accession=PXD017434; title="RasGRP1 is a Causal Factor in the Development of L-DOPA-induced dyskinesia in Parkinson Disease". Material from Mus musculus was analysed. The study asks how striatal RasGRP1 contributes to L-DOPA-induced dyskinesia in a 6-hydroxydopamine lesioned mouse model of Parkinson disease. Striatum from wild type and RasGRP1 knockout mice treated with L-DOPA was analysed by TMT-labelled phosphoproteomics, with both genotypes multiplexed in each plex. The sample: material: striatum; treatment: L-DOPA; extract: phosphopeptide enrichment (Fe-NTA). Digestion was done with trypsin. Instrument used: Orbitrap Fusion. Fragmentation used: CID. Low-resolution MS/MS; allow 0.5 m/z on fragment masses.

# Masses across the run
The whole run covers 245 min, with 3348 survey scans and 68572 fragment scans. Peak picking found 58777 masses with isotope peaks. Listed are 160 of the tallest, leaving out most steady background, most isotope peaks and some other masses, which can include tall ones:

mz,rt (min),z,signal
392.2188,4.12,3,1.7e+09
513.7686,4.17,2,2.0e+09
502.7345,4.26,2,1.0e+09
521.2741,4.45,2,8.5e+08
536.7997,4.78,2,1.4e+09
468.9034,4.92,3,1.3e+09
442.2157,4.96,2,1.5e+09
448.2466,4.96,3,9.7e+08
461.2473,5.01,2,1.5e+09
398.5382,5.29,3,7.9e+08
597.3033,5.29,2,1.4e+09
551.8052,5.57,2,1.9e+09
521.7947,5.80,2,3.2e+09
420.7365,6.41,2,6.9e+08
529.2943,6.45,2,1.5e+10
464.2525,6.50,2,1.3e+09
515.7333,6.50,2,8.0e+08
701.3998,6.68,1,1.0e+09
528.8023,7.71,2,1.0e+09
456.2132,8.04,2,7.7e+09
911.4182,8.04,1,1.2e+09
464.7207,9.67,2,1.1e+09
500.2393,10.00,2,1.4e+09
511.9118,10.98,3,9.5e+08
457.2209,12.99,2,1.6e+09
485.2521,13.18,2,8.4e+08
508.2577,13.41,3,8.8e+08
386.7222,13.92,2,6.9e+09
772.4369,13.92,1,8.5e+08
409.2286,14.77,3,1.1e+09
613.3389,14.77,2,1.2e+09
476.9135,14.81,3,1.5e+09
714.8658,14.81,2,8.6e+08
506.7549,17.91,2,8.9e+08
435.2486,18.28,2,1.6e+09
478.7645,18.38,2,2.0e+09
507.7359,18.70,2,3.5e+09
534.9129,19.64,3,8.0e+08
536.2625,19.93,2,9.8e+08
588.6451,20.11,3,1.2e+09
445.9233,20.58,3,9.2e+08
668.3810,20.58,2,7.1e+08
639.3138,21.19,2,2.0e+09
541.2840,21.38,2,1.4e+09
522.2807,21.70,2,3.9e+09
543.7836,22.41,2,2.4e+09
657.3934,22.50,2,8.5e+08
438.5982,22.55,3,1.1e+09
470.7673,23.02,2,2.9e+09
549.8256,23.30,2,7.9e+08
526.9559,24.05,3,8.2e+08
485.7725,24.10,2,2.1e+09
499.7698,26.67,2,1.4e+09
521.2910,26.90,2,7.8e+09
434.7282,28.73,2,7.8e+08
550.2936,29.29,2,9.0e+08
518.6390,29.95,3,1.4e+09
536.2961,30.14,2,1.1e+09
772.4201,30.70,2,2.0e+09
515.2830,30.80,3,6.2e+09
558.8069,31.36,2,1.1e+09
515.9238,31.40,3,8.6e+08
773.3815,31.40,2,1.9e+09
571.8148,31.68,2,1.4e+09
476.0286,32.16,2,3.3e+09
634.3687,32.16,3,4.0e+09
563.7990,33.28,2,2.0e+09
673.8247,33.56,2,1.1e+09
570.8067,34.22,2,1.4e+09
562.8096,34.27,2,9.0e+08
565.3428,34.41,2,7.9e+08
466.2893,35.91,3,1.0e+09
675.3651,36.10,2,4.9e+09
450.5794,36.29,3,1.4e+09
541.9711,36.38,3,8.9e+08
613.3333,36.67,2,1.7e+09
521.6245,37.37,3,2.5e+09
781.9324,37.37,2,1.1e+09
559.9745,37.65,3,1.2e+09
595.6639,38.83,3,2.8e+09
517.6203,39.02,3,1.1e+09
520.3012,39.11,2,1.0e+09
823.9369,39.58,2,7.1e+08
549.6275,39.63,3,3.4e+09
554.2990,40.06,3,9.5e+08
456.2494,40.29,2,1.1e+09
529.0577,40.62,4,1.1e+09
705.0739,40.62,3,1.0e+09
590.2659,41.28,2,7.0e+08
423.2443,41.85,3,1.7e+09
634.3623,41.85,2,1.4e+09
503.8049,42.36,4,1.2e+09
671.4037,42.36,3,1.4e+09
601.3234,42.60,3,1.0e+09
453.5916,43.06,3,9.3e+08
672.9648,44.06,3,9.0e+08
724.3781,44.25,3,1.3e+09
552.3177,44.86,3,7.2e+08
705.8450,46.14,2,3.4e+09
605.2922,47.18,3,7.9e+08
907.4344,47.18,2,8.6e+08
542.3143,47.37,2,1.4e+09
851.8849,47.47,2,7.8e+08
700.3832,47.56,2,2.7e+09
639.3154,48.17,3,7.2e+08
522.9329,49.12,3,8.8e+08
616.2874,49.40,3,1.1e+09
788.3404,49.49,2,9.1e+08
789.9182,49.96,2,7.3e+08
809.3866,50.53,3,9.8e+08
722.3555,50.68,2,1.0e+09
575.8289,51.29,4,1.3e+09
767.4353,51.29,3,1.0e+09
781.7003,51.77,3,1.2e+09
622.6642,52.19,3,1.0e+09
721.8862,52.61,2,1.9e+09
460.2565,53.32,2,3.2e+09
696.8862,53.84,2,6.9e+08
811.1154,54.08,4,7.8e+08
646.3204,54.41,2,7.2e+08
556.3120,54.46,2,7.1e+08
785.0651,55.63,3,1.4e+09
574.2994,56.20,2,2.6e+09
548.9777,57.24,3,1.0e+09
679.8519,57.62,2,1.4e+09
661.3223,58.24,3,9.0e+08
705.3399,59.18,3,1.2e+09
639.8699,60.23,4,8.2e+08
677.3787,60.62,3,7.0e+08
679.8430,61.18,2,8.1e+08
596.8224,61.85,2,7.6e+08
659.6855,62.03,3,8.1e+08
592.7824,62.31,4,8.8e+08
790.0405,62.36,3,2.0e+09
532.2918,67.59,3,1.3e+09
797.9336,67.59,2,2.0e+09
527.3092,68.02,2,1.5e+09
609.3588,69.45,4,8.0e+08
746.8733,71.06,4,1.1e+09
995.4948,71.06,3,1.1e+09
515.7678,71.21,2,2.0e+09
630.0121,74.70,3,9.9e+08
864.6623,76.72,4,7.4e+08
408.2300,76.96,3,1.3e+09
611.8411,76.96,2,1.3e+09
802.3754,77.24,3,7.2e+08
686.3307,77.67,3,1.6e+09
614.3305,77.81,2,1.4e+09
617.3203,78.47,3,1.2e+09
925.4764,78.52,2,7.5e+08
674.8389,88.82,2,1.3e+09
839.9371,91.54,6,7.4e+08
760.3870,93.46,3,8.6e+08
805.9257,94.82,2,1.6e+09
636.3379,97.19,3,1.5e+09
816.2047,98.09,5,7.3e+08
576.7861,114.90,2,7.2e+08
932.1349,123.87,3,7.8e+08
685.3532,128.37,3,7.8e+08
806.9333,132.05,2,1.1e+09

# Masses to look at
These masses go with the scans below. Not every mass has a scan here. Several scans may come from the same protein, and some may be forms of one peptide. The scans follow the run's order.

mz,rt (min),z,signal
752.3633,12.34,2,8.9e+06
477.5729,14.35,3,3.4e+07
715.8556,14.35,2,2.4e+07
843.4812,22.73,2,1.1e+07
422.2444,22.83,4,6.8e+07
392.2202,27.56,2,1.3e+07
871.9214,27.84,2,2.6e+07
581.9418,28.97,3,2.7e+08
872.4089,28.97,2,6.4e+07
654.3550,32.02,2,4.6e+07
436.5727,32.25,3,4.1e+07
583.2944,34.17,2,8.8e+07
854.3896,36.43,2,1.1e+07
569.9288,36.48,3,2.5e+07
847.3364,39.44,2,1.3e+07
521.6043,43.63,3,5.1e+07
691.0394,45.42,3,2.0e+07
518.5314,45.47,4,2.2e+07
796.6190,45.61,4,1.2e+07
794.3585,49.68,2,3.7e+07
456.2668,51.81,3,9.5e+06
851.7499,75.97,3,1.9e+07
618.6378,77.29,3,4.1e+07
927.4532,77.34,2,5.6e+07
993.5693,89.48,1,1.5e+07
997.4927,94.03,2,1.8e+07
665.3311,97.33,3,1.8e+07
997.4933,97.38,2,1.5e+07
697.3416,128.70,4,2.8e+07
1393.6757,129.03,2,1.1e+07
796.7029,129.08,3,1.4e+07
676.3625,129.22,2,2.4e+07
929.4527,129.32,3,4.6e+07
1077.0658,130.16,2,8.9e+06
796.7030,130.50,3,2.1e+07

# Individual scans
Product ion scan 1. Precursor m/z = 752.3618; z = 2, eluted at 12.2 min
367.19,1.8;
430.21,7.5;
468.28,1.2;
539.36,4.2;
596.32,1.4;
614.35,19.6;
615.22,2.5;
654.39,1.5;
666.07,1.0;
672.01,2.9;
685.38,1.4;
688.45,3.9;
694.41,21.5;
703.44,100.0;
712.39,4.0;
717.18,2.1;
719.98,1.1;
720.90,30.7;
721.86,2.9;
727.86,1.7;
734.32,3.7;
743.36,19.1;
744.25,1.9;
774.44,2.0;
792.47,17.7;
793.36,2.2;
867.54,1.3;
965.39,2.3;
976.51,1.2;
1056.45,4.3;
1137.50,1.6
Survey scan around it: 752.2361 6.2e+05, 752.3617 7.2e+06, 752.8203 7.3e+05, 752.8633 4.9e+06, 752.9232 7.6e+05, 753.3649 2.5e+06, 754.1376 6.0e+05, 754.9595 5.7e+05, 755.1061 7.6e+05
Leading candidate: [TMT6plex]-HTAPSS[Phospho]PSPGTR
Certainty: moderate, 70%
Not ruled out: [TMT6plex]-HTAPSSPS[Phospho]PGTR - very weak, 15%; other - very weak, 15%
These differ only in where the modification sits.
Assignments (first sequence): 367.19 -> b1, 430.21 -> y4, 468.28 -> b2, 539.36 -> b3, 596.32 -> y6-H2O, 614.35 -> y6, 615.22 -> y6 13C, 703.44 -> precursor-H3PO4 2+, 743.36 -> precursor-H2O 2+, 792.47 -> b6-H3PO4, 793.36 -> b6-H3PO4 13C, 867.54 -> y9-H3PO4, 965.39 -> y9, 976.51 -> b8-H3PO4, 1056.45 -> b8-H2O

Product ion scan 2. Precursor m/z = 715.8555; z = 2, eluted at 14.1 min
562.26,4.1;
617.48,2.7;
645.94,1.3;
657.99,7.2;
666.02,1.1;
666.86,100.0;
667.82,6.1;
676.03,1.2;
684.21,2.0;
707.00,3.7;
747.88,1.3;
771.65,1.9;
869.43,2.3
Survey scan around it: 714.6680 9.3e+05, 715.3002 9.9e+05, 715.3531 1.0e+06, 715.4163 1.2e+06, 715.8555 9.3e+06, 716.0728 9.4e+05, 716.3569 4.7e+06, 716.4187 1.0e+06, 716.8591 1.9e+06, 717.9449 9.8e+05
Leading candidate: [TMT6plex]-K[TMT6plex]S[Phospho]DGENSR
Certainty: weak, 60%
Not ruled out: other - weak, 40%
Assignments: 562.26 -> y5, 666.86 -> precursor-H3PO4 2+, 707.00 -> precursor-H2O 2+, 771.65 -> b3-H3PO4, 869.43 -> b3

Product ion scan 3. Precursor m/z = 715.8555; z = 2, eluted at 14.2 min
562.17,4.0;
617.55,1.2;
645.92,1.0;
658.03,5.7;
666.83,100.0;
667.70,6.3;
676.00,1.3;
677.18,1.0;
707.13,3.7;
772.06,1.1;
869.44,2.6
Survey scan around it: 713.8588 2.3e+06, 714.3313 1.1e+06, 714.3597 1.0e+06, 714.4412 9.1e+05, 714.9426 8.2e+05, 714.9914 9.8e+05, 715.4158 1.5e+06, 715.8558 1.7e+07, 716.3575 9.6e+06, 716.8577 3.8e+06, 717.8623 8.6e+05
Leading candidate: [TMT6plex]-K[TMT6plex]S[Phospho]DGENSR
Certainty: strong, 90%
Assignments: 562.17 -> y5, 666.83 -> precursor-H3PO4 2+, 869.44 -> b3

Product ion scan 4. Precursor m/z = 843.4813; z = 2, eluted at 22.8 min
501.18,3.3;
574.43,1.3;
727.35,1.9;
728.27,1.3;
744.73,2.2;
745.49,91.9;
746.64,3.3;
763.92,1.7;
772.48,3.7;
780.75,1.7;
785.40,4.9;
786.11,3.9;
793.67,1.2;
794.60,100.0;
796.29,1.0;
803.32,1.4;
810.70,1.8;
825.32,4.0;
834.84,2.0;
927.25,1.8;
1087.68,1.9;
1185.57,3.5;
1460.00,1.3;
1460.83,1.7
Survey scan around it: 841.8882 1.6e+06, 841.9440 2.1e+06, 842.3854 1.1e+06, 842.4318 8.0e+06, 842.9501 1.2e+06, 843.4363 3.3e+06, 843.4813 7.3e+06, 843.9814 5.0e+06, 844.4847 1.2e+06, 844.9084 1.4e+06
Leading candidate: [TMT6plex]-RDSK[TMT6plex]S[Phospho]PTK[TMT6plex]
Certainty: weak, 50%
Not ruled out: [TMT6plex]-RDS[Phospho]K[TMT6plex]SPTK[TMT6plex] - very weak, 35%
These differ only in where the modification sits.
Assignments (first sequence): 501.18 -> b2, 794.60 -> precursor-H3PO4 2+, 1087.68 -> y6-H3PO4, 1185.57 -> y6

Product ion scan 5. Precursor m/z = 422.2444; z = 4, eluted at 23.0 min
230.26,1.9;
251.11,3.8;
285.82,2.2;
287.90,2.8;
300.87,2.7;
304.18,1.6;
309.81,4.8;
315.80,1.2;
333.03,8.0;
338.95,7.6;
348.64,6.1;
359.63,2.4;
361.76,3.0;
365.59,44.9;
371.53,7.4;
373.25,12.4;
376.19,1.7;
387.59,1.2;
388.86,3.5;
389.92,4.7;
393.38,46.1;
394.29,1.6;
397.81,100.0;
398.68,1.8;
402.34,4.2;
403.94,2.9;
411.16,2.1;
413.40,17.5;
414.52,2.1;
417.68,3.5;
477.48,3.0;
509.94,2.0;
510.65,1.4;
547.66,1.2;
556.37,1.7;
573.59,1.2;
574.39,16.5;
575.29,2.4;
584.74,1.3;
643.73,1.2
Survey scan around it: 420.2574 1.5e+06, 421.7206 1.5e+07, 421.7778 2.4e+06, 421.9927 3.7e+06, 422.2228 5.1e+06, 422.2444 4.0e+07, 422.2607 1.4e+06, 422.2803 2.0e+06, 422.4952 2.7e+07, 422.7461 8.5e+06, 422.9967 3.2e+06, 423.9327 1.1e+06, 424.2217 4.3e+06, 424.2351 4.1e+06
Leading candidate: [TMT6plex]-RDSK[TMT6plex]S[Phospho]PTK[TMT6plex]
Certainty: weak, 55%
Not ruled out: [TMT6plex]-RDS[Phospho]K[TMT6plex]SPTK[TMT6plex] - weak, 40%
These differ only in where the modification sits.
Assignments (first sequence): 397.81 -> precursor-H3PO4 4+, 477.48 -> y2, 574.39 -> y3, 575.29 -> y3 13C

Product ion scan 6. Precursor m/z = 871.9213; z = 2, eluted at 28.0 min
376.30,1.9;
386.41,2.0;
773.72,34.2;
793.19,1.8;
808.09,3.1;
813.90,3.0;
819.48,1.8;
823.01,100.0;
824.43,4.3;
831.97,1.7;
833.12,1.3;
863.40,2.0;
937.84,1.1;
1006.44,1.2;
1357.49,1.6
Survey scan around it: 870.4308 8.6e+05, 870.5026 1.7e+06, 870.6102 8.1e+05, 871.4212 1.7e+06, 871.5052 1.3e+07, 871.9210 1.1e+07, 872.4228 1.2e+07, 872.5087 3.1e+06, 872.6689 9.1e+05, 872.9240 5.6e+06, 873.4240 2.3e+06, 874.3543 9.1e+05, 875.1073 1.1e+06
Leading candidate: [TMT6plex]-RPSS[Phospho]GGEEEEK[TMT6plex]
Certainty: weak, 50%
Not ruled out: [TMT6plex]-RPS[Phospho]SGGEEEEK[TMT6plex] - weak, 40%
These differ only in where the modification sits.
Assignments (first sequence): 376.30 -> y1, 823.01 -> precursor-H3PO4 2+

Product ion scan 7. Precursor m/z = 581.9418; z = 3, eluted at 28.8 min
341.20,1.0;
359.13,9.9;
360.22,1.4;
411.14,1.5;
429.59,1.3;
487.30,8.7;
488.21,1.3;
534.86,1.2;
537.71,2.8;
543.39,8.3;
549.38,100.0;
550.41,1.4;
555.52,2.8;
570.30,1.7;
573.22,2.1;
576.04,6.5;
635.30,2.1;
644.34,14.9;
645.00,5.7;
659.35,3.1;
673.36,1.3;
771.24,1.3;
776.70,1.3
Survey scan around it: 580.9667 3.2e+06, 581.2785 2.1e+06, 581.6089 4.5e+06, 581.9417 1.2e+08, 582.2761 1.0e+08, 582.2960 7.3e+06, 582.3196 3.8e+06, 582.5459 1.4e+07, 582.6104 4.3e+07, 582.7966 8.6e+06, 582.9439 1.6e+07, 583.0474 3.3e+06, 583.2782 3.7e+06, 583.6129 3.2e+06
Leading candidate: [TMT6plex]-RLETEDTSGS[Phospho]PSR
Certainty: moderate, 80%
Not ruled out: [TMT6plex]-RLETEDTS[Phospho]GSPSR - very weak, 5%; other - very weak, 15%
These differ only in where the modification sits.
Assignments (first sequence): 359.13 -> y3, 360.22 -> y3 13C, 487.30 -> b6 2+, 537.71 -> b7 2+, 549.38 -> precursor-H3PO4 3+, 576.04 -> precursor-H2O 3+, 644.34 -> b10-H3PO4 2+, 673.36 -> y7-H3PO4

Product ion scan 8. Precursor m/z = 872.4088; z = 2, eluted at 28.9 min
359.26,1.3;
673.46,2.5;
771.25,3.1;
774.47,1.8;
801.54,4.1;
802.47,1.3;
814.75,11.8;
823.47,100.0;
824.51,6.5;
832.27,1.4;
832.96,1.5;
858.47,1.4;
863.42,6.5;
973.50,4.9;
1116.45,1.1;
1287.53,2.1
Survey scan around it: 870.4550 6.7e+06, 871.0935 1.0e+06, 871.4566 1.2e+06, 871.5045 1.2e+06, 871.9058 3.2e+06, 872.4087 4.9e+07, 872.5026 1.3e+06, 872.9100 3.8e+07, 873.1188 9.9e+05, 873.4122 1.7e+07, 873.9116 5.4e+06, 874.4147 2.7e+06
Leading candidate: [TMT6plex]-RLETEDTSGS[Phospho]PSR
Certainty: moderate, 65%
Not ruled out: [TMT6plex]-RLETEDTS[Phospho]GSPSR - very weak, 15%; [TMT6plex]-RLETEDT[Phospho]SGSPSR - very weak, 10%
These differ only in where the modification sits.
Assignments (first sequence): 359.26 -> y3, 673.46 -> y7-H3PO4, 771.25 -> y7, 823.47 -> precursor-H3PO4 2+, 858.47 -> b5, 863.42 -> precursor-H2O 2+, 973.50 -> b6, 1116.45 -> y10, 1287.53 -> b10-H3PO4

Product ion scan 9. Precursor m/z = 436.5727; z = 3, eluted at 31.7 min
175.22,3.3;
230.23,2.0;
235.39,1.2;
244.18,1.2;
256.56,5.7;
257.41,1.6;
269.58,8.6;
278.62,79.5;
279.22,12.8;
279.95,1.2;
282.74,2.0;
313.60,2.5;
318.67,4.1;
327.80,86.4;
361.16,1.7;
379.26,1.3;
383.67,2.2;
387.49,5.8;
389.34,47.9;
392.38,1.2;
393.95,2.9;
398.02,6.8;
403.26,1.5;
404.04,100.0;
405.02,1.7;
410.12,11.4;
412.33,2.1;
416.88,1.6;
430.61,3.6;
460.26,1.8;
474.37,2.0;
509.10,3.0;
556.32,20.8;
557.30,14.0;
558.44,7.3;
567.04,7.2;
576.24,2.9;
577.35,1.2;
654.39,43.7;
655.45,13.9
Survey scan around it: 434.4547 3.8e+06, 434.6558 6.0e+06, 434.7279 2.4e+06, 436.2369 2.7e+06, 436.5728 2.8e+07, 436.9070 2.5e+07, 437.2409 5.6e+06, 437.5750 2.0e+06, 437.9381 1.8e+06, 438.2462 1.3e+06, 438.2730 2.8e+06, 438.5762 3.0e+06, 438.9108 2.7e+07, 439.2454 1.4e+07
Leading candidate: [TMT6plex]-RTS[Phospho]PPVSVR
Certainty: very strong, 98%
Assignments: 175.22 -> y1, 279.22 -> y5 2+, 327.80 -> y6 2+ or b3 2+, 404.04 -> precursor-H3PO4 3+, 474.37 -> b6 2+, 556.32 -> b3-H3PO4, 654.39 -> y6 or b3

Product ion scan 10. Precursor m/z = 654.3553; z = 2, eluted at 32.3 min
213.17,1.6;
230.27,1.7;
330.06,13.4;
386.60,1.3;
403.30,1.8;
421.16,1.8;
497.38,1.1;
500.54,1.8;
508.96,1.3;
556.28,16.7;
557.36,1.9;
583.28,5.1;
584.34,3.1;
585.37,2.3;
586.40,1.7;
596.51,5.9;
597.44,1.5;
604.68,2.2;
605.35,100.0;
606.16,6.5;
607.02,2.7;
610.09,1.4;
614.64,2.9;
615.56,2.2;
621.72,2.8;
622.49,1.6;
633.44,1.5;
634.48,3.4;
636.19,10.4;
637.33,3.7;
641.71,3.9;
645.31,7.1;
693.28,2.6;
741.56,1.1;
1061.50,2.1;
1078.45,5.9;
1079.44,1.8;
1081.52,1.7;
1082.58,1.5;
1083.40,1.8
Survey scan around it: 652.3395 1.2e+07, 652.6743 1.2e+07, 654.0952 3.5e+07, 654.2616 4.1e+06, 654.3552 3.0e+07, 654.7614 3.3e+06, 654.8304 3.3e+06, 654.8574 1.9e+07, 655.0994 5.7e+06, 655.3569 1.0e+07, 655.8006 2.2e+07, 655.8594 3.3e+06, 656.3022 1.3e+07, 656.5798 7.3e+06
Leading candidate: [TMT6plex]-RTS[Phospho]PPVSVR
Certainty: weak, 45%
Not ruled out: [TMT6plex]-RT[Phospho]SPPVSVR - very weak, 30%; [TMT6plex]-RTSPPVS[Phospho]VR - very weak, 20%
These differ only in where the modification sits.
Assignments (first sequence): 556.28 -> b3-H3PO4, 605.35 -> precursor-H3PO4 2+, 636.19 -> b3-H2O, 645.31 -> precursor-H2O 2+

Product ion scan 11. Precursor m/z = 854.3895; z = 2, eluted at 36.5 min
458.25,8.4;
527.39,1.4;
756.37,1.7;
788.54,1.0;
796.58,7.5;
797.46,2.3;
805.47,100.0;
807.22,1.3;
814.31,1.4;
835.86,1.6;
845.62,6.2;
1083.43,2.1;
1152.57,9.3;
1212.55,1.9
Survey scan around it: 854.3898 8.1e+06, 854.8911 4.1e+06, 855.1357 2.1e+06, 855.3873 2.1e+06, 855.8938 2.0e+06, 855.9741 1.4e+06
Leading candidate: [TMT6plex]-TINHQMES[Phospho]PGER
Certainty: weak, 60%
Not ruled out: other - weak, 40%
Assignments: 458.25 -> y4, 527.39 -> y5-H3PO4, 805.47 -> precursor-H3PO4 2+, 845.62 -> precursor-H2O 2+, 1083.43 -> b7, 1152.57 -> b8-H3PO4

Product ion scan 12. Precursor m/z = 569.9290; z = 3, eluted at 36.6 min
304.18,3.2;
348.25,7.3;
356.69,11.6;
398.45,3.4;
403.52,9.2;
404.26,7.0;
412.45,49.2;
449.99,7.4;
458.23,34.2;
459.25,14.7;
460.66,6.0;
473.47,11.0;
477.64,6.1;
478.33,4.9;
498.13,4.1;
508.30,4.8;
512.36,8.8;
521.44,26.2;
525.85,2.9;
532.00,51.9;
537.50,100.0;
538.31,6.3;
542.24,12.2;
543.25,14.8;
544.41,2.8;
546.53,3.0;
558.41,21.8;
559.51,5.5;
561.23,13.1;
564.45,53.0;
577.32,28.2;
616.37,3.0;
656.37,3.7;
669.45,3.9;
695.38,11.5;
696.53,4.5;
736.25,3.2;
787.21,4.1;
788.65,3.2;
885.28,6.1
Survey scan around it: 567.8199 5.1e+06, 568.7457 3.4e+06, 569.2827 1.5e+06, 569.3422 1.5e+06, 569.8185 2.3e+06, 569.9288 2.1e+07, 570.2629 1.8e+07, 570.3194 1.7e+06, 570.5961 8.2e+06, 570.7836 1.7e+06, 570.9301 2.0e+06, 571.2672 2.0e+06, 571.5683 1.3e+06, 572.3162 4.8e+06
Leading candidate: [TMT6plex]-TINHQMES[Phospho]PGER
Certainty: very strong, 99%
Assignments: 304.18 -> y2, 348.25 -> b4 2+, 412.45 -> b5 2+, 458.23 -> y4, 537.50 -> precursor-H3PO4 3+, 542.24 -> b7 2+, 558.41 -> b3, 559.51 -> b3 13C, 656.37 -> y6-H3PO4, 695.38 -> b4, 696.53 -> b4 13C, 885.28 -> y7

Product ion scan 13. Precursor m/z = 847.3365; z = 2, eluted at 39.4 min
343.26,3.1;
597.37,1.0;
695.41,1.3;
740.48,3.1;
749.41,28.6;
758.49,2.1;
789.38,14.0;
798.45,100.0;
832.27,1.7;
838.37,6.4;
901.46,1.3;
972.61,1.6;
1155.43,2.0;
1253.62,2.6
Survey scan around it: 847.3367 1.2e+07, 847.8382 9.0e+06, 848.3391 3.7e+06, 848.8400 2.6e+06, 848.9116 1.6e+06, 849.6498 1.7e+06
Leading candidate: [TMT6plex]-EEGTGES[Phospho]AGGS[Phospho]PAR
Certainty: moderate, 80%
Not ruled out: [TMT6plex]-EEGT[Phospho]GESAGGS[Phospho]PAR - very weak, 10%
These differ only in where the modification sits.
Assignments (first sequence): 343.26 -> y3, 597.37 -> y7-H3PO4, 695.41 -> y7, 798.45 -> precursor-H3PO4 2+, 838.37 -> precursor-H2O 2+, 901.46 -> b7-H3PO4, 972.61 -> b8-H3PO4, 1253.62 -> b11-H3PO4

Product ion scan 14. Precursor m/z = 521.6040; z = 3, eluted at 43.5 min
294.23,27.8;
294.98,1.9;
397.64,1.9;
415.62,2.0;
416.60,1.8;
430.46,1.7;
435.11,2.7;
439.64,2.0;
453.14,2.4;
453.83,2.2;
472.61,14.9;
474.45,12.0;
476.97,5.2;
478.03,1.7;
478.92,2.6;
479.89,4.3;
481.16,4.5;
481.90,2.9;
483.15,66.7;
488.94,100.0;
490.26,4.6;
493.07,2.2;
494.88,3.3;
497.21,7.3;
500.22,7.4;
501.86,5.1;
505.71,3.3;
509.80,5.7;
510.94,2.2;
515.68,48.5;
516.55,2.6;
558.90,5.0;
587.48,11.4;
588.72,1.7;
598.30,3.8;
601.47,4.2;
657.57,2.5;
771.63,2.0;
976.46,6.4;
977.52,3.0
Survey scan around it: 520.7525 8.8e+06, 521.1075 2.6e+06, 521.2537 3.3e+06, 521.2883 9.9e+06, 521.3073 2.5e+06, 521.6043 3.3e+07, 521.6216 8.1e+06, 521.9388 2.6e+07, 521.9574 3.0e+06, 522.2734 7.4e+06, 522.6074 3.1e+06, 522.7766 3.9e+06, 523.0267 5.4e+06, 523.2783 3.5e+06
Leading candidate: [TMT6plex]-NSS[Phospho]PPPSPNK[TMT6plex]
Certainty: moderate, 65%
Not ruled out: [TMT6plex]-NS[Phospho]SPPPSPNK[TMT6plex] - very weak, 30%
These differ only in where the modification sits.
Assignments (first sequence): 294.23 -> y3 2+, 474.45 -> y7-H2O 2+, 479.89 -> b7-H2O 2+, 483.15 -> y7 2+, 490.26 -> y2, 500.22 -> b3-H3PO4, 515.68 -> precursor-H2O 3+, 587.48 -> y3, 598.30 -> b3, 771.63 -> y5, 976.46 -> b7, 977.52 -> b7 13C

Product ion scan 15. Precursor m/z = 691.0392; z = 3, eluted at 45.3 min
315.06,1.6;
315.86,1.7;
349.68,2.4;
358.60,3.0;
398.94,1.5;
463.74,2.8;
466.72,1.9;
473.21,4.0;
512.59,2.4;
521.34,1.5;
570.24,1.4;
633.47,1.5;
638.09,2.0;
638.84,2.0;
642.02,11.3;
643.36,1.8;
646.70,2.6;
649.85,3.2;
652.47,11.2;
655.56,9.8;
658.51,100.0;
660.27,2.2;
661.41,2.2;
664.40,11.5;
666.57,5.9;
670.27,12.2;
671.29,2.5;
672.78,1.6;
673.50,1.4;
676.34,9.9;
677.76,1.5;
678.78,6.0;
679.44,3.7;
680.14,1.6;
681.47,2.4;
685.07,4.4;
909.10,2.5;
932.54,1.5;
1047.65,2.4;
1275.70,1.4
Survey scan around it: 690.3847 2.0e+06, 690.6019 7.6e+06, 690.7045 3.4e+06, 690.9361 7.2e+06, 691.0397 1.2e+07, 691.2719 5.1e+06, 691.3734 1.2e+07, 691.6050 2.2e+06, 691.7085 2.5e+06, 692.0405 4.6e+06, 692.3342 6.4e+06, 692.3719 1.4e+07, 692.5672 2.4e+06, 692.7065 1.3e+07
Leading candidate: [TMT6plex]-K[TMT6plex]ETDDIDS[Phospho]PK[TMT6plex]R
Certainty: very strong, 99%
Assignments: 358.60 -> b2 2+, 463.74 -> y6-H3PO4 2+, 512.59 -> y6 2+, 658.51 -> precursor-H3PO4 3+, 670.27 -> y9-NH3 2+, 678.78 -> y9 2+, 685.07 -> precursor-H2O 3+, 1047.65 -> b5, 1275.70 -> b7

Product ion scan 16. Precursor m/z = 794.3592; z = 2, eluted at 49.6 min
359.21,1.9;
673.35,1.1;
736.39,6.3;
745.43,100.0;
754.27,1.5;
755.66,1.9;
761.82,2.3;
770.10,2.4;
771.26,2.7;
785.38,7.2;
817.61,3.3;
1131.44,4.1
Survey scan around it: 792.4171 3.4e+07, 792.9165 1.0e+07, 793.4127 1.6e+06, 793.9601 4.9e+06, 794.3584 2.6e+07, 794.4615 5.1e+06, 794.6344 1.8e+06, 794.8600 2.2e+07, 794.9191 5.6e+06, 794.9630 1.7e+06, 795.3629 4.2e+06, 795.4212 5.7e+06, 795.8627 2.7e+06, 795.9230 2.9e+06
Leading candidate: [TMT6plex]-LETEDTSGS[Phospho]PSR
Certainty: weak, 45%
Not ruled out: [TMT6plex]-LETEDTS[Phospho]GSPSR - very weak, 10%; [TMT6plex]-LETEDT[Phospho]SGSPSR - very weak, 5%; other - weak, 40%
These differ only in where the modification sits.
Assignments (first sequence): 359.21 -> y3, 673.35 -> y7-H3PO4, 745.43 -> precursor-H3PO4 2+, 754.27 -> y7-NH3, 771.26 -> y7, 785.38 -> precursor-H2O 2+, 817.61 -> b5, 1131.44 -> b9-H3PO4

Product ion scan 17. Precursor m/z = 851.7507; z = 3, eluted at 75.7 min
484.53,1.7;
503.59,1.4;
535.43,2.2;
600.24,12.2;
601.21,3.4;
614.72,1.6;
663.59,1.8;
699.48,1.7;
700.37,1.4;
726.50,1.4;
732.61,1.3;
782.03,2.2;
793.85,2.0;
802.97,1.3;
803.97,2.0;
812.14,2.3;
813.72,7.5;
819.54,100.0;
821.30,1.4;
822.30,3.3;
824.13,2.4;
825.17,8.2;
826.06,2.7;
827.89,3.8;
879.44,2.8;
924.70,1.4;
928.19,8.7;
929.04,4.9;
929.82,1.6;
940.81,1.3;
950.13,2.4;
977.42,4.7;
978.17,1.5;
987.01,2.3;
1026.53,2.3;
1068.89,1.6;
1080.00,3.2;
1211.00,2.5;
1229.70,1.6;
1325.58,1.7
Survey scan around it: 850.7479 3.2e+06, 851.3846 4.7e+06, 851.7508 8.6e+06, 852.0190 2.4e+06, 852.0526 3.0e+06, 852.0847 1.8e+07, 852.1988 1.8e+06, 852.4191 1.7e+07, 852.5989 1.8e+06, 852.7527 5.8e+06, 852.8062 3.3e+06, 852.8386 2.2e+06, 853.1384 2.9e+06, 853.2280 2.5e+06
Leading candidate: [TMT6plex]-QGS[Phospho]K[TMT6plex]EC[Carbamidomethyl]PGC[Carbamidomethyl]AQLVPGPSSR
Certainty: very strong, 99%
Assignments: 600.24 -> y6, 601.21 -> y6 13C, 819.54 -> precursor-H3PO4 3+, 822.30 -> b11-H3PO4 2+, 879.44 -> b12-H3PO4 2+, 928.19 -> b12 2+

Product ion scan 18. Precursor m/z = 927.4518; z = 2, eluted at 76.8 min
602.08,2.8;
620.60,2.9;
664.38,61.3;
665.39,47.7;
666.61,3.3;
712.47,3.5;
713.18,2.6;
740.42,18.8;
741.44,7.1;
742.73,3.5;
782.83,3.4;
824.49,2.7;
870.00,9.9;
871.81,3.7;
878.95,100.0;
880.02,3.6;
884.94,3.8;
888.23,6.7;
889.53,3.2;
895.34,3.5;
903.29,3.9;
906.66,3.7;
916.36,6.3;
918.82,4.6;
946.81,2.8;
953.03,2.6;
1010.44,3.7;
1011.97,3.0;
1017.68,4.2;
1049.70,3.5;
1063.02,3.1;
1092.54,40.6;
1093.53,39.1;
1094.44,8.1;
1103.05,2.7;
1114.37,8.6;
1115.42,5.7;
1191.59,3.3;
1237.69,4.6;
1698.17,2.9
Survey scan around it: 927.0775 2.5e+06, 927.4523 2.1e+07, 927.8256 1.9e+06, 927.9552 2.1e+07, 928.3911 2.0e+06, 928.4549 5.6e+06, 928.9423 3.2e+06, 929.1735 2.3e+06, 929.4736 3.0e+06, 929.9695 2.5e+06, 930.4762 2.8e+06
Leading candidate: [TMT6plex]-GEGPAVPGDT[Phospho]PPPTPR
Certainty: strong, 90%
Assignments: 664.38 -> y6, 712.47 -> a6, 740.42 -> b6, 741.44 -> b6 13C, 878.95 -> precursor-H3PO4 2+, 1092.54 -> b10-H3PO4, 1114.37 -> y10

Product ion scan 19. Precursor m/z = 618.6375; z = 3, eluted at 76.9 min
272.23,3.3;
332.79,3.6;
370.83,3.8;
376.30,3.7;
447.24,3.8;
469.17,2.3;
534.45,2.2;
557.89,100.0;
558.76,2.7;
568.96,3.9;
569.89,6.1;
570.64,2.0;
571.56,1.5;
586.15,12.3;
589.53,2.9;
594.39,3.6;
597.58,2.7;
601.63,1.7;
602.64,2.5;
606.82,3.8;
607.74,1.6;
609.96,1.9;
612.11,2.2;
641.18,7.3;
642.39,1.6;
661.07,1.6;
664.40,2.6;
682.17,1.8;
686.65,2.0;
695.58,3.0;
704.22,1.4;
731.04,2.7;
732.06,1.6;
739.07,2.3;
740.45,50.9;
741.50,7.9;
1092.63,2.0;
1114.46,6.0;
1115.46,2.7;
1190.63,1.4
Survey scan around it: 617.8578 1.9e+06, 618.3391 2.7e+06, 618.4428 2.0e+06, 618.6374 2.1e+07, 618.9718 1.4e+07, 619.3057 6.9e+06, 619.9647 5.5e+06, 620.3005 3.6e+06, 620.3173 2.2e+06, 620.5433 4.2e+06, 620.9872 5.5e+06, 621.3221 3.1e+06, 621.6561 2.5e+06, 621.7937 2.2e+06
Same neutral mass as scan 18, in a different charge state and at about the same time. Shared peaks include that scan's b6, y6 and y10.
Leading candidate: [TMT6plex]-GEGPAVPGDT[Phospho]PPPTPR
Certainty: strong, 90%
Assignments: 272.23 -> y2, 332.79 -> y6 2+, 557.89 -> y10 2+, 586.15 -> precursor-H3PO4 3+, 664.40 -> y6, 740.45 -> b6, 1092.63 -> b10-H3PO4, 1114.46 -> y10, 1115.46 -> y10 13C

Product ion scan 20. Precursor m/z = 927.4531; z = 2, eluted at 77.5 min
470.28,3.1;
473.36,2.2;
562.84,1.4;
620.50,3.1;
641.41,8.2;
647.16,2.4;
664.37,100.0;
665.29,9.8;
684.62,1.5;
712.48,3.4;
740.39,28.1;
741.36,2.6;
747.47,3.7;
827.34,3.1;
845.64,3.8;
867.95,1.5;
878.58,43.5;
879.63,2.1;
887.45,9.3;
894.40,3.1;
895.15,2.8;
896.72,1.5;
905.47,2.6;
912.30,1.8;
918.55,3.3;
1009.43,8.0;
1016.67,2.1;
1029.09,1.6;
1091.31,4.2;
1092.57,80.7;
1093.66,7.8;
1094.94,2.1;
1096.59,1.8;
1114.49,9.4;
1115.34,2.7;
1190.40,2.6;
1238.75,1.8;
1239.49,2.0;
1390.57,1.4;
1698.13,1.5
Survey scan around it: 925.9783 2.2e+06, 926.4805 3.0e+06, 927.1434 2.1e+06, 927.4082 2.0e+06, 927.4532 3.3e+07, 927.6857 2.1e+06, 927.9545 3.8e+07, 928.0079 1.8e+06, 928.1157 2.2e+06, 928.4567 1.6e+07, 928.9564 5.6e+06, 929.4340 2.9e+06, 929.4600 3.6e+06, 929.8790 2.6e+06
Same neutral mass as scan 19, at another charge. Shared peaks include scan 19's b6, y6 and y10.
Leading candidate: [TMT6plex]-GEGPAVPGDT[Phospho]PPPTPR
Certainty: strong, 90%
Assignments: 470.28 -> y4, 473.36 -> b3, 641.41 -> b5, 664.37 -> y6, 665.29 -> y6 13C, 712.48 -> a6, 740.39 -> b6, 741.36 -> b6 13C, 747.47 -> y7-H3PO4, 827.34 -> y7-H2O, 878.58 -> precursor-H3PO4 2+, 894.40 -> b8, 918.55 -> precursor-H2O 2+, 1009.43 -> b9, 1016.67 -> y10-H3PO4, 1092.57 -> b10-H3PO4, 1093.66 -> b10-H3PO4 13C, 1114.49 -> y10, 1115.34 -> y10 13C, 1190.40 -> b10

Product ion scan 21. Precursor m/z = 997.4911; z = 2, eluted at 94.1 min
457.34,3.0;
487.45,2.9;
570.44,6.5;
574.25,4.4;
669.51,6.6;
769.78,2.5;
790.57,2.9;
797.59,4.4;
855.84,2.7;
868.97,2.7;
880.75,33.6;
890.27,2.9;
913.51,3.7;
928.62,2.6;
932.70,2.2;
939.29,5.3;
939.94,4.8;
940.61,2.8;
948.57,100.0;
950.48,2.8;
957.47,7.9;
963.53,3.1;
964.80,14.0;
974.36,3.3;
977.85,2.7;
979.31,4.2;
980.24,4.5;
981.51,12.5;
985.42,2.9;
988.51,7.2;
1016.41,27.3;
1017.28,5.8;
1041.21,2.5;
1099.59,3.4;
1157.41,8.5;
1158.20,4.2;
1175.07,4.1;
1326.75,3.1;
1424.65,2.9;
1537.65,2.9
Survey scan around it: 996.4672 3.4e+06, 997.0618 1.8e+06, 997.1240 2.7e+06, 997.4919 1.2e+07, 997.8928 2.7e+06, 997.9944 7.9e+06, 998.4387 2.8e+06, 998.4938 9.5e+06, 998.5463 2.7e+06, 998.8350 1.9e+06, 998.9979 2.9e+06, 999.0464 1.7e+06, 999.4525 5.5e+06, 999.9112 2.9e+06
Leading candidate: [TMT6plex]-NILVQT[Phospho]PESESPQSR
Certainty: very strong, 99%
Assignments: 457.34 -> b2, 487.45 -> y4, 570.44 -> b3, 574.25 -> y5, 669.51 -> b4, 797.59 -> b5, 880.75 -> b6-H3PO4, 948.57 -> precursor-H3PO4 2+, 950.48 -> a6, 988.51 -> precursor-H2O 2+, 1016.41 -> y9, 1017.28 -> y9 13C, 1099.59 -> y10-H3PO4, 1326.75 -> y12-H3PO4, 1424.65 -> y12, 1537.65 -> y13

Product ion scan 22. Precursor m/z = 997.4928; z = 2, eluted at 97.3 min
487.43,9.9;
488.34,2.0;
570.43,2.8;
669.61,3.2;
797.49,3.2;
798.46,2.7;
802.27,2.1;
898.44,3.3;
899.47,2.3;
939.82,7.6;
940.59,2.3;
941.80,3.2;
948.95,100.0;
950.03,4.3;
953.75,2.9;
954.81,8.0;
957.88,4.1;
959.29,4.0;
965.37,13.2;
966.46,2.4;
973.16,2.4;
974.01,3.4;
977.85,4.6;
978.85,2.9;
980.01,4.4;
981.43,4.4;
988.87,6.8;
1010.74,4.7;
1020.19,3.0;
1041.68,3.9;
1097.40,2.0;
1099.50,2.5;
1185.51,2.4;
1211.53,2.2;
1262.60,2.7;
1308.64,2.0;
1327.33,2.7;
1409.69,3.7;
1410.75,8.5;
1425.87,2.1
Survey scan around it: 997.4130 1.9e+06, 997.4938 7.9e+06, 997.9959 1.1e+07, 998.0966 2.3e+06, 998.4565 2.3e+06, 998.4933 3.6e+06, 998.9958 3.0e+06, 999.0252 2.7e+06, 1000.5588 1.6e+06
The same precursor as scan 21, but 3 min later. A modification may sit on another residue here, which would move the fragments between the two sites. Shared peaks include that scan's b3, b4, b5 and y4.
Leading candidate: [TMT6plex]-NILVQTPESES[Phospho]PQSR
Certainty: moderate, 80%
Not ruled out: other - very weak, 20%
Assignments: 487.43 -> y4, 488.34 -> y4 13C, 570.43 -> b3, 669.61 -> b4, 797.49 -> b5, 898.44 -> b6, 899.47 -> b6 13C, 948.95 -> precursor-H3PO4 2+, 981.43 -> y8-H2O, 1099.50 -> y10-H3PO4, 1211.53 -> b9, 1308.64 -> y11-NH3, 1409.69 -> b11-H3PO4

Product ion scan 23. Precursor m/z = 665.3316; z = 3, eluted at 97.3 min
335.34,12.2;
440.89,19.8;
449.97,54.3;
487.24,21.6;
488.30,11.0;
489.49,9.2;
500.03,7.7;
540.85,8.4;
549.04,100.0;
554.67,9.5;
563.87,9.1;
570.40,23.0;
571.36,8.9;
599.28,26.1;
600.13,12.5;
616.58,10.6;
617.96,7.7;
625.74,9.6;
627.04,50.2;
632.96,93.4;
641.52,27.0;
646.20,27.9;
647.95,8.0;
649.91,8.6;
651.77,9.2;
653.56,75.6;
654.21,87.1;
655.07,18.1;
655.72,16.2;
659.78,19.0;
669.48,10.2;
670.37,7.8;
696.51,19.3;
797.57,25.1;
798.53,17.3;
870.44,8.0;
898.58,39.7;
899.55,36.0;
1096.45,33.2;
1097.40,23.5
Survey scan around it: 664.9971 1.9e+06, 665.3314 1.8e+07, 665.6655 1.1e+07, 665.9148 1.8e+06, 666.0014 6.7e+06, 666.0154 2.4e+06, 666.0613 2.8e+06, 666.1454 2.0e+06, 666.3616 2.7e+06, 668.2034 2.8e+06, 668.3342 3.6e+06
The same neutral mass as scan 21, at another charge, but 3 min later. A modification may sit on another residue here, which would move the fragments between the two sites. The peaks in common include scan 21's b3, b4, b5 and y4.
Leading candidate: [TMT6plex]-NILVQTPESES[Phospho]PQSR
Certainty: strong, 95%
Assignments: 449.97 -> b6 2+, 487.24 -> y4, 549.04 -> y9 2+, 570.40 -> b3, 571.36 -> b3 13C, 599.28 -> y10 2+, 632.96 -> precursor-H3PO4 3+, 641.52 -> a4, 654.21 -> y5, 655.07 -> y5 13C, 669.48 -> b4, 797.57 -> b5, 870.44 -> y7, 898.58 -> b6, 1096.45 -> y9, 1097.40 -> y9 13C

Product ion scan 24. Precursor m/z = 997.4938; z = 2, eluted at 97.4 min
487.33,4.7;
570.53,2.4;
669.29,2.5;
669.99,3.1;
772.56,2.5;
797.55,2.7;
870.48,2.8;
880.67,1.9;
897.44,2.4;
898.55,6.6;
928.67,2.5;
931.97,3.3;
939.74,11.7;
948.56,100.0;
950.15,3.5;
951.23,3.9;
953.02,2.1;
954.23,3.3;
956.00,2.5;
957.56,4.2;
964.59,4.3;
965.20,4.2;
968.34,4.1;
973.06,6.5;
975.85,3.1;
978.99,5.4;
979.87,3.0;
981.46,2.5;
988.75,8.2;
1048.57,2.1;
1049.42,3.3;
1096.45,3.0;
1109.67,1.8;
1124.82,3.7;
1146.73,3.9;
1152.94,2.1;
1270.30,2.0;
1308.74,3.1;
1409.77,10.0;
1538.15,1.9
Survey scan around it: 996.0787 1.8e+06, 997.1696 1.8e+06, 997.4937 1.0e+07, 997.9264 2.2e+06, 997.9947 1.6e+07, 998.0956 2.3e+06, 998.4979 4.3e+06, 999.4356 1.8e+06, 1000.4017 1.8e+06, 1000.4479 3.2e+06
Same neutral mass as scan 23, in a different charge state and at about the same time. Recurring here: scan 23's b3, b5, b6, y4 and y9.
Leading candidate: [TMT6plex]-NILVQTPESES[Phospho]PQSR
Certainty: strong, 85%
Not ruled out: [TMT6plex]-NILVQTPES[Phospho]ESPQSR - very weak, 15%
These differ only in where the modification sits.
Assignments (first sequence): 487.33 -> y4, 570.53 -> b3, 772.56 -> y7-H3PO4, 797.55 -> b5, 880.67 -> b6-H2O, 898.55 -> b6, 948.56 -> precursor-H3PO4 2+, 981.46 -> y8-H2O, 988.75 -> precursor-H2O 2+, 1096.45 -> y9, 1124.82 -> b8, 1409.77 -> b11-H3PO4

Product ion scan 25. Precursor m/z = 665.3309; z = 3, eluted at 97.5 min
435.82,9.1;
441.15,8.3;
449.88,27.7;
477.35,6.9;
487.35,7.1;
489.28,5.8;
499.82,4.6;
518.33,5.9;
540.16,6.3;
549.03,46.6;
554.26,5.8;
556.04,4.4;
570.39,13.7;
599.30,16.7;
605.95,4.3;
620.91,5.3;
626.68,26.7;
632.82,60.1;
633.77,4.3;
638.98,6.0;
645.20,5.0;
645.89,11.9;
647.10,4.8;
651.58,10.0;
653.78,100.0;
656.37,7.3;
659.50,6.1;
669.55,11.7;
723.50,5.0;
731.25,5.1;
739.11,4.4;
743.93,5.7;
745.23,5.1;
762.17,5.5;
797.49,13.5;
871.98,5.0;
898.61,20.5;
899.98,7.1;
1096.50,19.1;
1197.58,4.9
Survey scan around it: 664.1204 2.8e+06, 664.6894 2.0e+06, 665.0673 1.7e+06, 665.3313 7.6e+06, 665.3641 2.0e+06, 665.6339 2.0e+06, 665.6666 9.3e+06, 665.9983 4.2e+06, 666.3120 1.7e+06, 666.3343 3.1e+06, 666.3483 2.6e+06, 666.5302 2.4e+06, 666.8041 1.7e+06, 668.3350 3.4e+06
Same precursor as scan 23 and at about the same time. Shared peaks include scan 23's b4, b5, b6, b6 2+, y4, y9, y9 2+ and y10 2+.
Leading candidate: [TMT6plex]-NILVQTPESES[Phospho]PQSR
Certainty: strong, 90%
Not ruled out: [TMT6plex]-NILVQTPESESPQS[Phospho]R - very weak, 5%
These differ only in where the modification sits.
Assignments (first sequence): 435.82 -> y7 2+, 449.88 -> b6 2+, 487.35 -> y4, 499.82 -> y9-H3PO4 2+, 549.03 -> y9 2+, 570.39 -> b3, 599.30 -> y10 2+, 632.82 -> precursor-H3PO4 3+, 651.58 -> b4-H2O, 669.55 -> b4, 797.49 -> b5, 898.61 -> b6, 1096.50 -> y9, 1197.58 -> y10

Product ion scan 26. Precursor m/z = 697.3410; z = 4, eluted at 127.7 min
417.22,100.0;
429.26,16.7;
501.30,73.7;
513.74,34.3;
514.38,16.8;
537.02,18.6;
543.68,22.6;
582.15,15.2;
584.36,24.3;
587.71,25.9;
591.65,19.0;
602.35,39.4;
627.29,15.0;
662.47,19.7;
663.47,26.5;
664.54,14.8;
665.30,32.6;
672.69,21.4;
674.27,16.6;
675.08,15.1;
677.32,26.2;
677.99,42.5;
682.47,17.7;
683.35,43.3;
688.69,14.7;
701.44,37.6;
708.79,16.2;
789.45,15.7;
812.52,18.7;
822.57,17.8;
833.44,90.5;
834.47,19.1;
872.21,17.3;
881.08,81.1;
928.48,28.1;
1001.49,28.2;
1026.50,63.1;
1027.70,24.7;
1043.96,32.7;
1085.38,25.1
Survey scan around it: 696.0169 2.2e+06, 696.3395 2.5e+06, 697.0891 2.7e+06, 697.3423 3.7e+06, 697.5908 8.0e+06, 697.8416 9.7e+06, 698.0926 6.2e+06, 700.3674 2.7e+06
Leading candidate: [TMT6plex]-AAETVPDLPS[Phospho]PPTEAPAPASNTSTR
Certainty: moderate, 80%
Not ruled out: [TMT6plex]-AAETVPDLPSPPT[Phospho]EAPAPASNTSTR - very weak, 10%
These differ only in where the modification sits.
Assignments (first sequence): 417.22 -> y8 2+, 501.30 -> b3, 537.02 -> y11 2+, 584.36 -> b4-H2O, 602.35 -> b4, 665.30 -> y6, 701.44 -> b5, 833.44 -> y8, 834.47 -> y8 13C, 881.08 -> y17 2+, 928.48 -> b17-H3PO4 2+ or y18-H2O 2+, 1001.49 -> y10, 1043.96 -> y20 2+

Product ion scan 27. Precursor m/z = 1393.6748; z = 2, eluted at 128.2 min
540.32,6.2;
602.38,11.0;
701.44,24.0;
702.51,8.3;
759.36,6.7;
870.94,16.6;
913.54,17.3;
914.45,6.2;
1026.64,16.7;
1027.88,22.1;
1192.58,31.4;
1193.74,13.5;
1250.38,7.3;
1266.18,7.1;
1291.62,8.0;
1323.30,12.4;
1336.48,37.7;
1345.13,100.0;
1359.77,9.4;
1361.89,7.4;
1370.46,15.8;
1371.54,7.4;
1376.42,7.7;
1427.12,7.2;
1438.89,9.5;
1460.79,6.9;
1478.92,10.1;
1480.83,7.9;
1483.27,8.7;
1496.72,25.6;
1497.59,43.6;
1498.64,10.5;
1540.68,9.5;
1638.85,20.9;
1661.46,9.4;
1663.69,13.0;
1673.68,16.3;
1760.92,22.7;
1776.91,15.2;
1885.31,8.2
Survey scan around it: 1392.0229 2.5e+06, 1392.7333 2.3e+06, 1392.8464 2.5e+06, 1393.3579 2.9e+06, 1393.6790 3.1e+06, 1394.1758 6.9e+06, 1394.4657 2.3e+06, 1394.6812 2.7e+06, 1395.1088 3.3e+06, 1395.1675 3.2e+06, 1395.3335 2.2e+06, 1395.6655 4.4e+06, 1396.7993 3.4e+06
Leading candidate: [TMT6plex]-AAETVPDLPS[Phospho]PPTEAPAPASNTSTR
Certainty: strong, 85%
Not ruled out: other - very weak, 15%
Assignments: 602.38 -> b4, 701.44 -> b5, 702.51 -> b5 13C, 913.54 -> b7, 914.45 -> b7 13C, 1026.64 -> b8, 1192.58 -> b10-H3PO4, 1193.74 -> b10-H3PO4 13C, 1345.13 -> precursor-H3PO4 2+, 1359.77 -> a11, 1496.72 -> y15, 1663.69 -> y16, 1760.92 -> y17

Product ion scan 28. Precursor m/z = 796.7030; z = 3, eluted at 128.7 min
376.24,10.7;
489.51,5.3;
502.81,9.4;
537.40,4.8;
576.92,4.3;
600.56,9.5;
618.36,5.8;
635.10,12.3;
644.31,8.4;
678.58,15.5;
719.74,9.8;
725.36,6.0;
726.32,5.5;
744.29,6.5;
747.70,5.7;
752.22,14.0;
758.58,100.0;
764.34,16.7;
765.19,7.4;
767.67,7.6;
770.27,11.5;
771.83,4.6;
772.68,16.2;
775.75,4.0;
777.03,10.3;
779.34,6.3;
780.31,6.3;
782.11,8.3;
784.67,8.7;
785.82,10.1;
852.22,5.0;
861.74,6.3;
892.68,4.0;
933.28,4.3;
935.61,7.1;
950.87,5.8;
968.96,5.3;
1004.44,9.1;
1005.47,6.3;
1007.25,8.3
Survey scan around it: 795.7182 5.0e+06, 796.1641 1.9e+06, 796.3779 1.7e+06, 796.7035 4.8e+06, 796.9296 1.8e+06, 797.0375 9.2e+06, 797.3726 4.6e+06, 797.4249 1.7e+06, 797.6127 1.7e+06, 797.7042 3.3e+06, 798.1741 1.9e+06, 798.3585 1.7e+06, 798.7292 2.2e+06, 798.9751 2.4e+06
Leading candidate: [TMT6plex]-LDHALSS[Phospho]PSS[Phospho]PC[Carbamidomethyl]EEIK[TMT6plex]
Certainty: moderate, 65%
Not ruled out: [TMT6plex]-LDHALS[Phospho]SPSS[Phospho]PC[Carbamidomethyl]EEIK[TMT6plex] - very weak, 10%; [TMT6plex]-LDHALSS[Phospho]PS[Phospho]SPC[Carbamidomethyl]EEIK[TMT6plex] - very weak, 10%; [TMT6plex]-LDHALSSPS[Phospho]S[Phospho]PC[Carbamidomethyl]EEIK[TMT6plex] - very weak, 5%
These differ only in where the modification sits.
Assignments (first sequence): 376.24 -> y1, 502.81 -> y6 2+, 537.40 -> y7-H3PO4 2+, 618.36 -> y3, 678.58 -> y9 2+, 764.34 -> precursor-H3PO4 3+, 772.68 -> b12-H3PO4 2+, 779.34 -> b5, 861.74 -> y12 2+, 935.61 -> b7-H3PO4, 1004.44 -> y6, 1005.47 -> y6 13C, 1007.25 -> b15 2+

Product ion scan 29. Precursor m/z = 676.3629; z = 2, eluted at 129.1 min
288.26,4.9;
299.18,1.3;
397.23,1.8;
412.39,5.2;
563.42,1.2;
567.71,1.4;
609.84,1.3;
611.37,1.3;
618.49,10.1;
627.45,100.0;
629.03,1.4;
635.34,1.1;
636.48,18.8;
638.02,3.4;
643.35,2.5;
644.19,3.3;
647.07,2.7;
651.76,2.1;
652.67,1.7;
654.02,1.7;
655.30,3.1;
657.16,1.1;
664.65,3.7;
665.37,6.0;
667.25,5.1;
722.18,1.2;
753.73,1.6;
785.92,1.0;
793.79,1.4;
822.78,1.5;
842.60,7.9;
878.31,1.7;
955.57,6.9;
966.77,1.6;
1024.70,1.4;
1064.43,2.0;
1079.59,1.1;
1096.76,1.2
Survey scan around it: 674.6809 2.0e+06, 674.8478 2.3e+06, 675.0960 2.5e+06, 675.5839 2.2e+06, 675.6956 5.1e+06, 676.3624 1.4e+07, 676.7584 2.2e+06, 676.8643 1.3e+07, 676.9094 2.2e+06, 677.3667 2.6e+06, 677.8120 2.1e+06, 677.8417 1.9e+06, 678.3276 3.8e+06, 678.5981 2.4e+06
Leading candidate: [TMT6plex]-S[Phospho]LPGSALELR
Certainty: very strong, 99%
Assignments: 288.26 -> y2, 412.39 -> b2-H3PO4, 627.45 -> precursor-H3PO4 2+, 636.48 -> a4, 842.60 -> y8, 955.57 -> y9, 1064.43 -> b8, 1079.59 -> b9-H3PO4

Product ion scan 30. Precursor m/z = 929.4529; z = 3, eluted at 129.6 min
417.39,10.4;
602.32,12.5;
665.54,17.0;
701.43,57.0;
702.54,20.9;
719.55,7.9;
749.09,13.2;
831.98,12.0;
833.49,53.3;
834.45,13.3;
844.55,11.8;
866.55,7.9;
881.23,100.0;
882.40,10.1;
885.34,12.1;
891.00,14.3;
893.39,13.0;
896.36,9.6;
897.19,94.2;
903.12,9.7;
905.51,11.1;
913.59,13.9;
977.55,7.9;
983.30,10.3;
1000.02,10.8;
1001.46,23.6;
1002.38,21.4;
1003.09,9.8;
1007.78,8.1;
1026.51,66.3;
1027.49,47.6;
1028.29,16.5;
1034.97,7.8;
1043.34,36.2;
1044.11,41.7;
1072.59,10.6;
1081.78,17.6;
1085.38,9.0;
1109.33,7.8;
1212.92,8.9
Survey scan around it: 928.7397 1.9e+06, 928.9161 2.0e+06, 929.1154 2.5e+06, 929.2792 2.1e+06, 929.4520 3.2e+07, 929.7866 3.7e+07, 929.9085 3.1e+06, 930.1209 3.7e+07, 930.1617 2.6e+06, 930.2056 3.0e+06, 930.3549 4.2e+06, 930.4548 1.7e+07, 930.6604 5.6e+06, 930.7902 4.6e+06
The same neutral mass as scan 27, in a different charge state. The peaks in common include that scan's b4, b5 and b7.
Leading candidate: [TMT6plex]-AAETVPDLPS[Phospho]PPTEAPAPASNTSTR
Certainty: strong, 85%
Not ruled out: [TMT6plex]-AAETVPDLPSPPT[Phospho]EAPAPASNTSTR - very weak, 5%
These differ only in where the modification sits.
Assignments (first sequence): 417.39 -> y8 2+, 602.32 -> b4, 665.54 -> y6, 701.43 -> b5, 702.54 -> b5 13C, 719.55 -> y7-NH3, 749.09 -> y15 2+, 833.49 -> y8, 834.45 -> y8 13C, 844.55 -> b15-H3PO4 2+, 881.23 -> y17 2+, 893.39 -> b15 2+ or b16-H3PO4 2+, 897.19 -> precursor-H3PO4 3+, 913.59 -> b7, 1001.46 -> y10, 1043.34 -> y20 2+, 1072.59 -> y11, 1212.92 -> b22 2+

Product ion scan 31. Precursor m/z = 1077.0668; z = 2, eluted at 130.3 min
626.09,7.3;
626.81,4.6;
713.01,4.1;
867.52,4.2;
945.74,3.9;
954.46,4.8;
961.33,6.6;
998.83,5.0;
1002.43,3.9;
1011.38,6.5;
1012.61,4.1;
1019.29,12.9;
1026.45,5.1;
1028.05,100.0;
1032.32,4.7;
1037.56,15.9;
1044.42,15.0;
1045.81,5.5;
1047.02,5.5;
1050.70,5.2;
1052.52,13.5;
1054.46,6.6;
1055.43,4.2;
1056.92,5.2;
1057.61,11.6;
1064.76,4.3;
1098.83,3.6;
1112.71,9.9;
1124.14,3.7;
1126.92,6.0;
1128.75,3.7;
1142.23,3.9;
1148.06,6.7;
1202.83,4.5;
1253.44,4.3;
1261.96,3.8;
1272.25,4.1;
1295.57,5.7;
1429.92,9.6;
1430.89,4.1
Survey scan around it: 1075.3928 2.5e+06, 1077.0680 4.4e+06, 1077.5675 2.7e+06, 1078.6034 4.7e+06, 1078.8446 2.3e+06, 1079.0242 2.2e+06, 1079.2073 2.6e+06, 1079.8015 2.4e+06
Leading candidate: [TMT6plex]-QAQS[Phospho]PGGVSSEVEVLK[TMT6plex]
Certainty: very weak, 30%
Not ruled out: [TMT6plex]-QAQSPGGVS[Phospho]SEVEVLK[TMT6plex] - very weak, 15%; [TMT6plex]-QAQSPGGVSS[Phospho]EVEVLK[TMT6plex] - very weak, 15%; other - weak, 40%
These differ only in where the modification sits.
Assignments (first sequence): 945.74 -> y6, 1028.05 -> precursor-H3PO4 2+, 1429.92 -> y12, 1430.89 -> y12 13C

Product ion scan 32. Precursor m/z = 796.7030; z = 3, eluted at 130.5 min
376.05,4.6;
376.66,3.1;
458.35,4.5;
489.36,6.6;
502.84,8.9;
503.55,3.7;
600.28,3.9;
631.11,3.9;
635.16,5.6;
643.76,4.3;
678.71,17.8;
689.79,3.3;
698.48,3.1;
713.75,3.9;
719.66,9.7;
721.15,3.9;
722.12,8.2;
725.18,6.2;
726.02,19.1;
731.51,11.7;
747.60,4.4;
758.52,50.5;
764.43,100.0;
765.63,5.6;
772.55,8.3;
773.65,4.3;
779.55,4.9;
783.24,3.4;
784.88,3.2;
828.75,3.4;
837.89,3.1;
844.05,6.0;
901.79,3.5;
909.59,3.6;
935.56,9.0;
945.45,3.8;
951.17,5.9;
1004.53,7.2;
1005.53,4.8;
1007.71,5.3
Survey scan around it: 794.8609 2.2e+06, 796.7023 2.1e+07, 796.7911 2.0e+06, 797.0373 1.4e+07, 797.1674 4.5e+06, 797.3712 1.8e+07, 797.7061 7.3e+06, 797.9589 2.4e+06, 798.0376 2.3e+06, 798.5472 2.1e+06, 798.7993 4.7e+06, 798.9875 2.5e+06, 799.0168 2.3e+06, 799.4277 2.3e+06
Leading candidate: [TMT6plex]-LDHALSS[Phospho]PSS[Phospho]PC[Carbamidomethyl]EEIK[TMT6plex]
Certainty: weak, 50%
Not ruled out: [TMT6plex]-LDHALSS[Phospho]PS[Phospho]SPC[Carbamidomethyl]EEIK[TMT6plex] - very weak, 15%; [TMT6plex]-LDHALS[Phospho]SPSS[Phospho]PC[Carbamidomethyl]EEIK[TMT6plex] - very weak, 10%; other - very weak, 25%
These differ only in where the modification sits.
Assignments (first sequence): 458.35 -> b2, 489.36 -> y2, 502.84 -> y6 2+, 643.76 -> b10-H3PO4 2+, 678.71 -> y9 2+, 747.60 -> y4, 764.43 -> precursor-H3PO4 3+, 772.55 -> b12-H3PO4 2+, 779.55 -> b5, 935.56 -> b7-H3PO4, 1004.53 -> y6

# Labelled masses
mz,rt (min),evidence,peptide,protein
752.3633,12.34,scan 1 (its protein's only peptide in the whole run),[TMT6plex]-HTAPSS[Phospho]PSPGTR (site uncertain),Tgfbrap1 (rests on one peptide)
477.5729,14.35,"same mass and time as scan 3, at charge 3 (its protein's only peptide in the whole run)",[TMT6plex]-K[TMT6plex]S[Phospho]DGENSR,Iqsec2 (rests on one peptide)
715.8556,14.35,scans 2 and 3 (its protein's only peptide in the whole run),[TMT6plex]-K[TMT6plex]S[Phospho]DGENSR,Iqsec2 (rests on one peptide)
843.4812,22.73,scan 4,[TMT6plex]-RDSK[TMT6plex]S[Phospho]PTK[TMT6plex] (site uncertain),Epb41l2
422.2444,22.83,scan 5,[TMT6plex]-RDSK[TMT6plex]S[Phospho]PTK[TMT6plex] (site uncertain),Epb41l2
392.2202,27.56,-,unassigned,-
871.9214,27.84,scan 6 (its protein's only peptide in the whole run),[TMT6plex]-RPSS[Phospho]GGEEEEK[TMT6plex] (site uncertain),Ccar2 (rests on one peptide)
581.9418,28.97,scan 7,[TMT6plex]-RLETEDTSGS[Phospho]PSR (site uncertain),Lmnb2
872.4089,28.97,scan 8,[TMT6plex]-RLETEDTSGS[Phospho]PSR (site uncertain),Lmnb2
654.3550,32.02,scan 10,[TMT6plex]-RTS[Phospho]PPVSVR (site uncertain),Snph
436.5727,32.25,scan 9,[TMT6plex]-RTS[Phospho]PPVSVR,Snph
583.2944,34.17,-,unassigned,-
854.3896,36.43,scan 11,[TMT6plex]-TINHQMES[Phospho]PGER (uncertain),"Limch1, if the peptide is right"
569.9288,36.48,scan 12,[TMT6plex]-TINHQMES[Phospho]PGER,Limch1
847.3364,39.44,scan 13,[TMT6plex]-EEGTGES[Phospho]AGGS[Phospho]PAR (site uncertain),Snph
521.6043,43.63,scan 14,[TMT6plex]-NSS[Phospho]PPPSPNK[TMT6plex] (site uncertain),Atp2b1
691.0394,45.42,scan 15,[TMT6plex]-K[TMT6plex]ETDDIDS[Phospho]PK[TMT6plex]R,Limch1
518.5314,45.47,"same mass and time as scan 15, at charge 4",[TMT6plex]-K[TMT6plex]ETDDIDS[Phospho]PK[TMT6plex]R,Limch1
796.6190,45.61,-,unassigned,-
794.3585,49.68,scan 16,[TMT6plex]-LETEDTSGS[Phospho]PSR (only a guess),"Lmnb2, if the peptide is right"
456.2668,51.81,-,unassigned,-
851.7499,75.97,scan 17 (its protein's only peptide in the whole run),[TMT6plex]-QGS[Phospho]K[TMT6plex]EC[Carbamidomethyl]PGC[Carbamidomethyl]AQLVPGPSSR,Nsmf (rests on one peptide)
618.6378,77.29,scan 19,[TMT6plex]-GEGPAVPGDT[Phospho]PPPTPR,Ppfia3
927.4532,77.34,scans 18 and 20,[TMT6plex]-GEGPAVPGDT[Phospho]PPPTPR,Ppfia3
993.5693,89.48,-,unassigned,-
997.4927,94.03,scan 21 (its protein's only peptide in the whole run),[TMT6plex]-NILVQT[Phospho]PESESPQSR,Trim9 (rests on one peptide)
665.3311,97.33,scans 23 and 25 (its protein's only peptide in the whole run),[TMT6plex]-NILVQTPESES[Phospho]PQSR,Trim9 (rests on one peptide)
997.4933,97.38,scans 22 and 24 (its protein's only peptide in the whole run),[TMT6plex]-NILVQTPESES[Phospho]PQSR (site uncertain),Trim9 (rests on one peptide)
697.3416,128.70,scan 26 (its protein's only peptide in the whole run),[TMT6plex]-AAETVPDLPS[Phospho]PPTEAPAPASNTSTR (site uncertain),Tom1l2 (rests on one peptide)
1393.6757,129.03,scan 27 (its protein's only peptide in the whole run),[TMT6plex]-AAETVPDLPS[Phospho]PPTEAPAPASNTSTR,Tom1l2 (rests on one peptide)
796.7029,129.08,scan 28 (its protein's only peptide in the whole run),[TMT6plex]-LDHALSS[Phospho]PSS[Phospho]PC[Carbamidomethyl]EEIK[TMT6plex] (site uncertain),Phyhipl (rests on one peptide)
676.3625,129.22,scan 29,[TMT6plex]-S[Phospho]LPGSALELR,Ppfia3
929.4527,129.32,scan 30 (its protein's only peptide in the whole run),[TMT6plex]-AAETVPDLPS[Phospho]PPTEAPAPASNTSTR (site uncertain),Tom1l2 (rests on one peptide)
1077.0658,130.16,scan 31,[TMT6plex]-QAQS[Phospho]PGGVSSEVEVLK[TMT6plex] (only a guess),"Ppfia3, if the peptide is right"
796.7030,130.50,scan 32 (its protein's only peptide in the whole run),[TMT6plex]-LDHALSS[Phospho]PSS[Phospho]PC[Carbamidomethyl]EEIK[TMT6plex] (uncertain),"Phyhipl, if the peptide is right (rests on one peptide)"

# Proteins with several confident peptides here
- Scans 9, 10 and 13: 2 peptides of Syntaphilin (Snph, Q80U23). These scans cover residues 18-26 and 194-207 of its 495 residues.
- Scans 12 and 15: 2 peptides of LIM and calponin homology domains-containing protein 1 (Limch1, Q3UH68). These scans cover residues 162-172 and 966-977 of its 1057 residues. Scan 11 may belong here too.
- Scans 18, 19, 20 and 29: 2 peptides of Liprin-alpha-3 (Ppfia3, P60469). These scans cover residues 508-517 and 705-720 of its 1194 residues. Scan 31 may belong here too.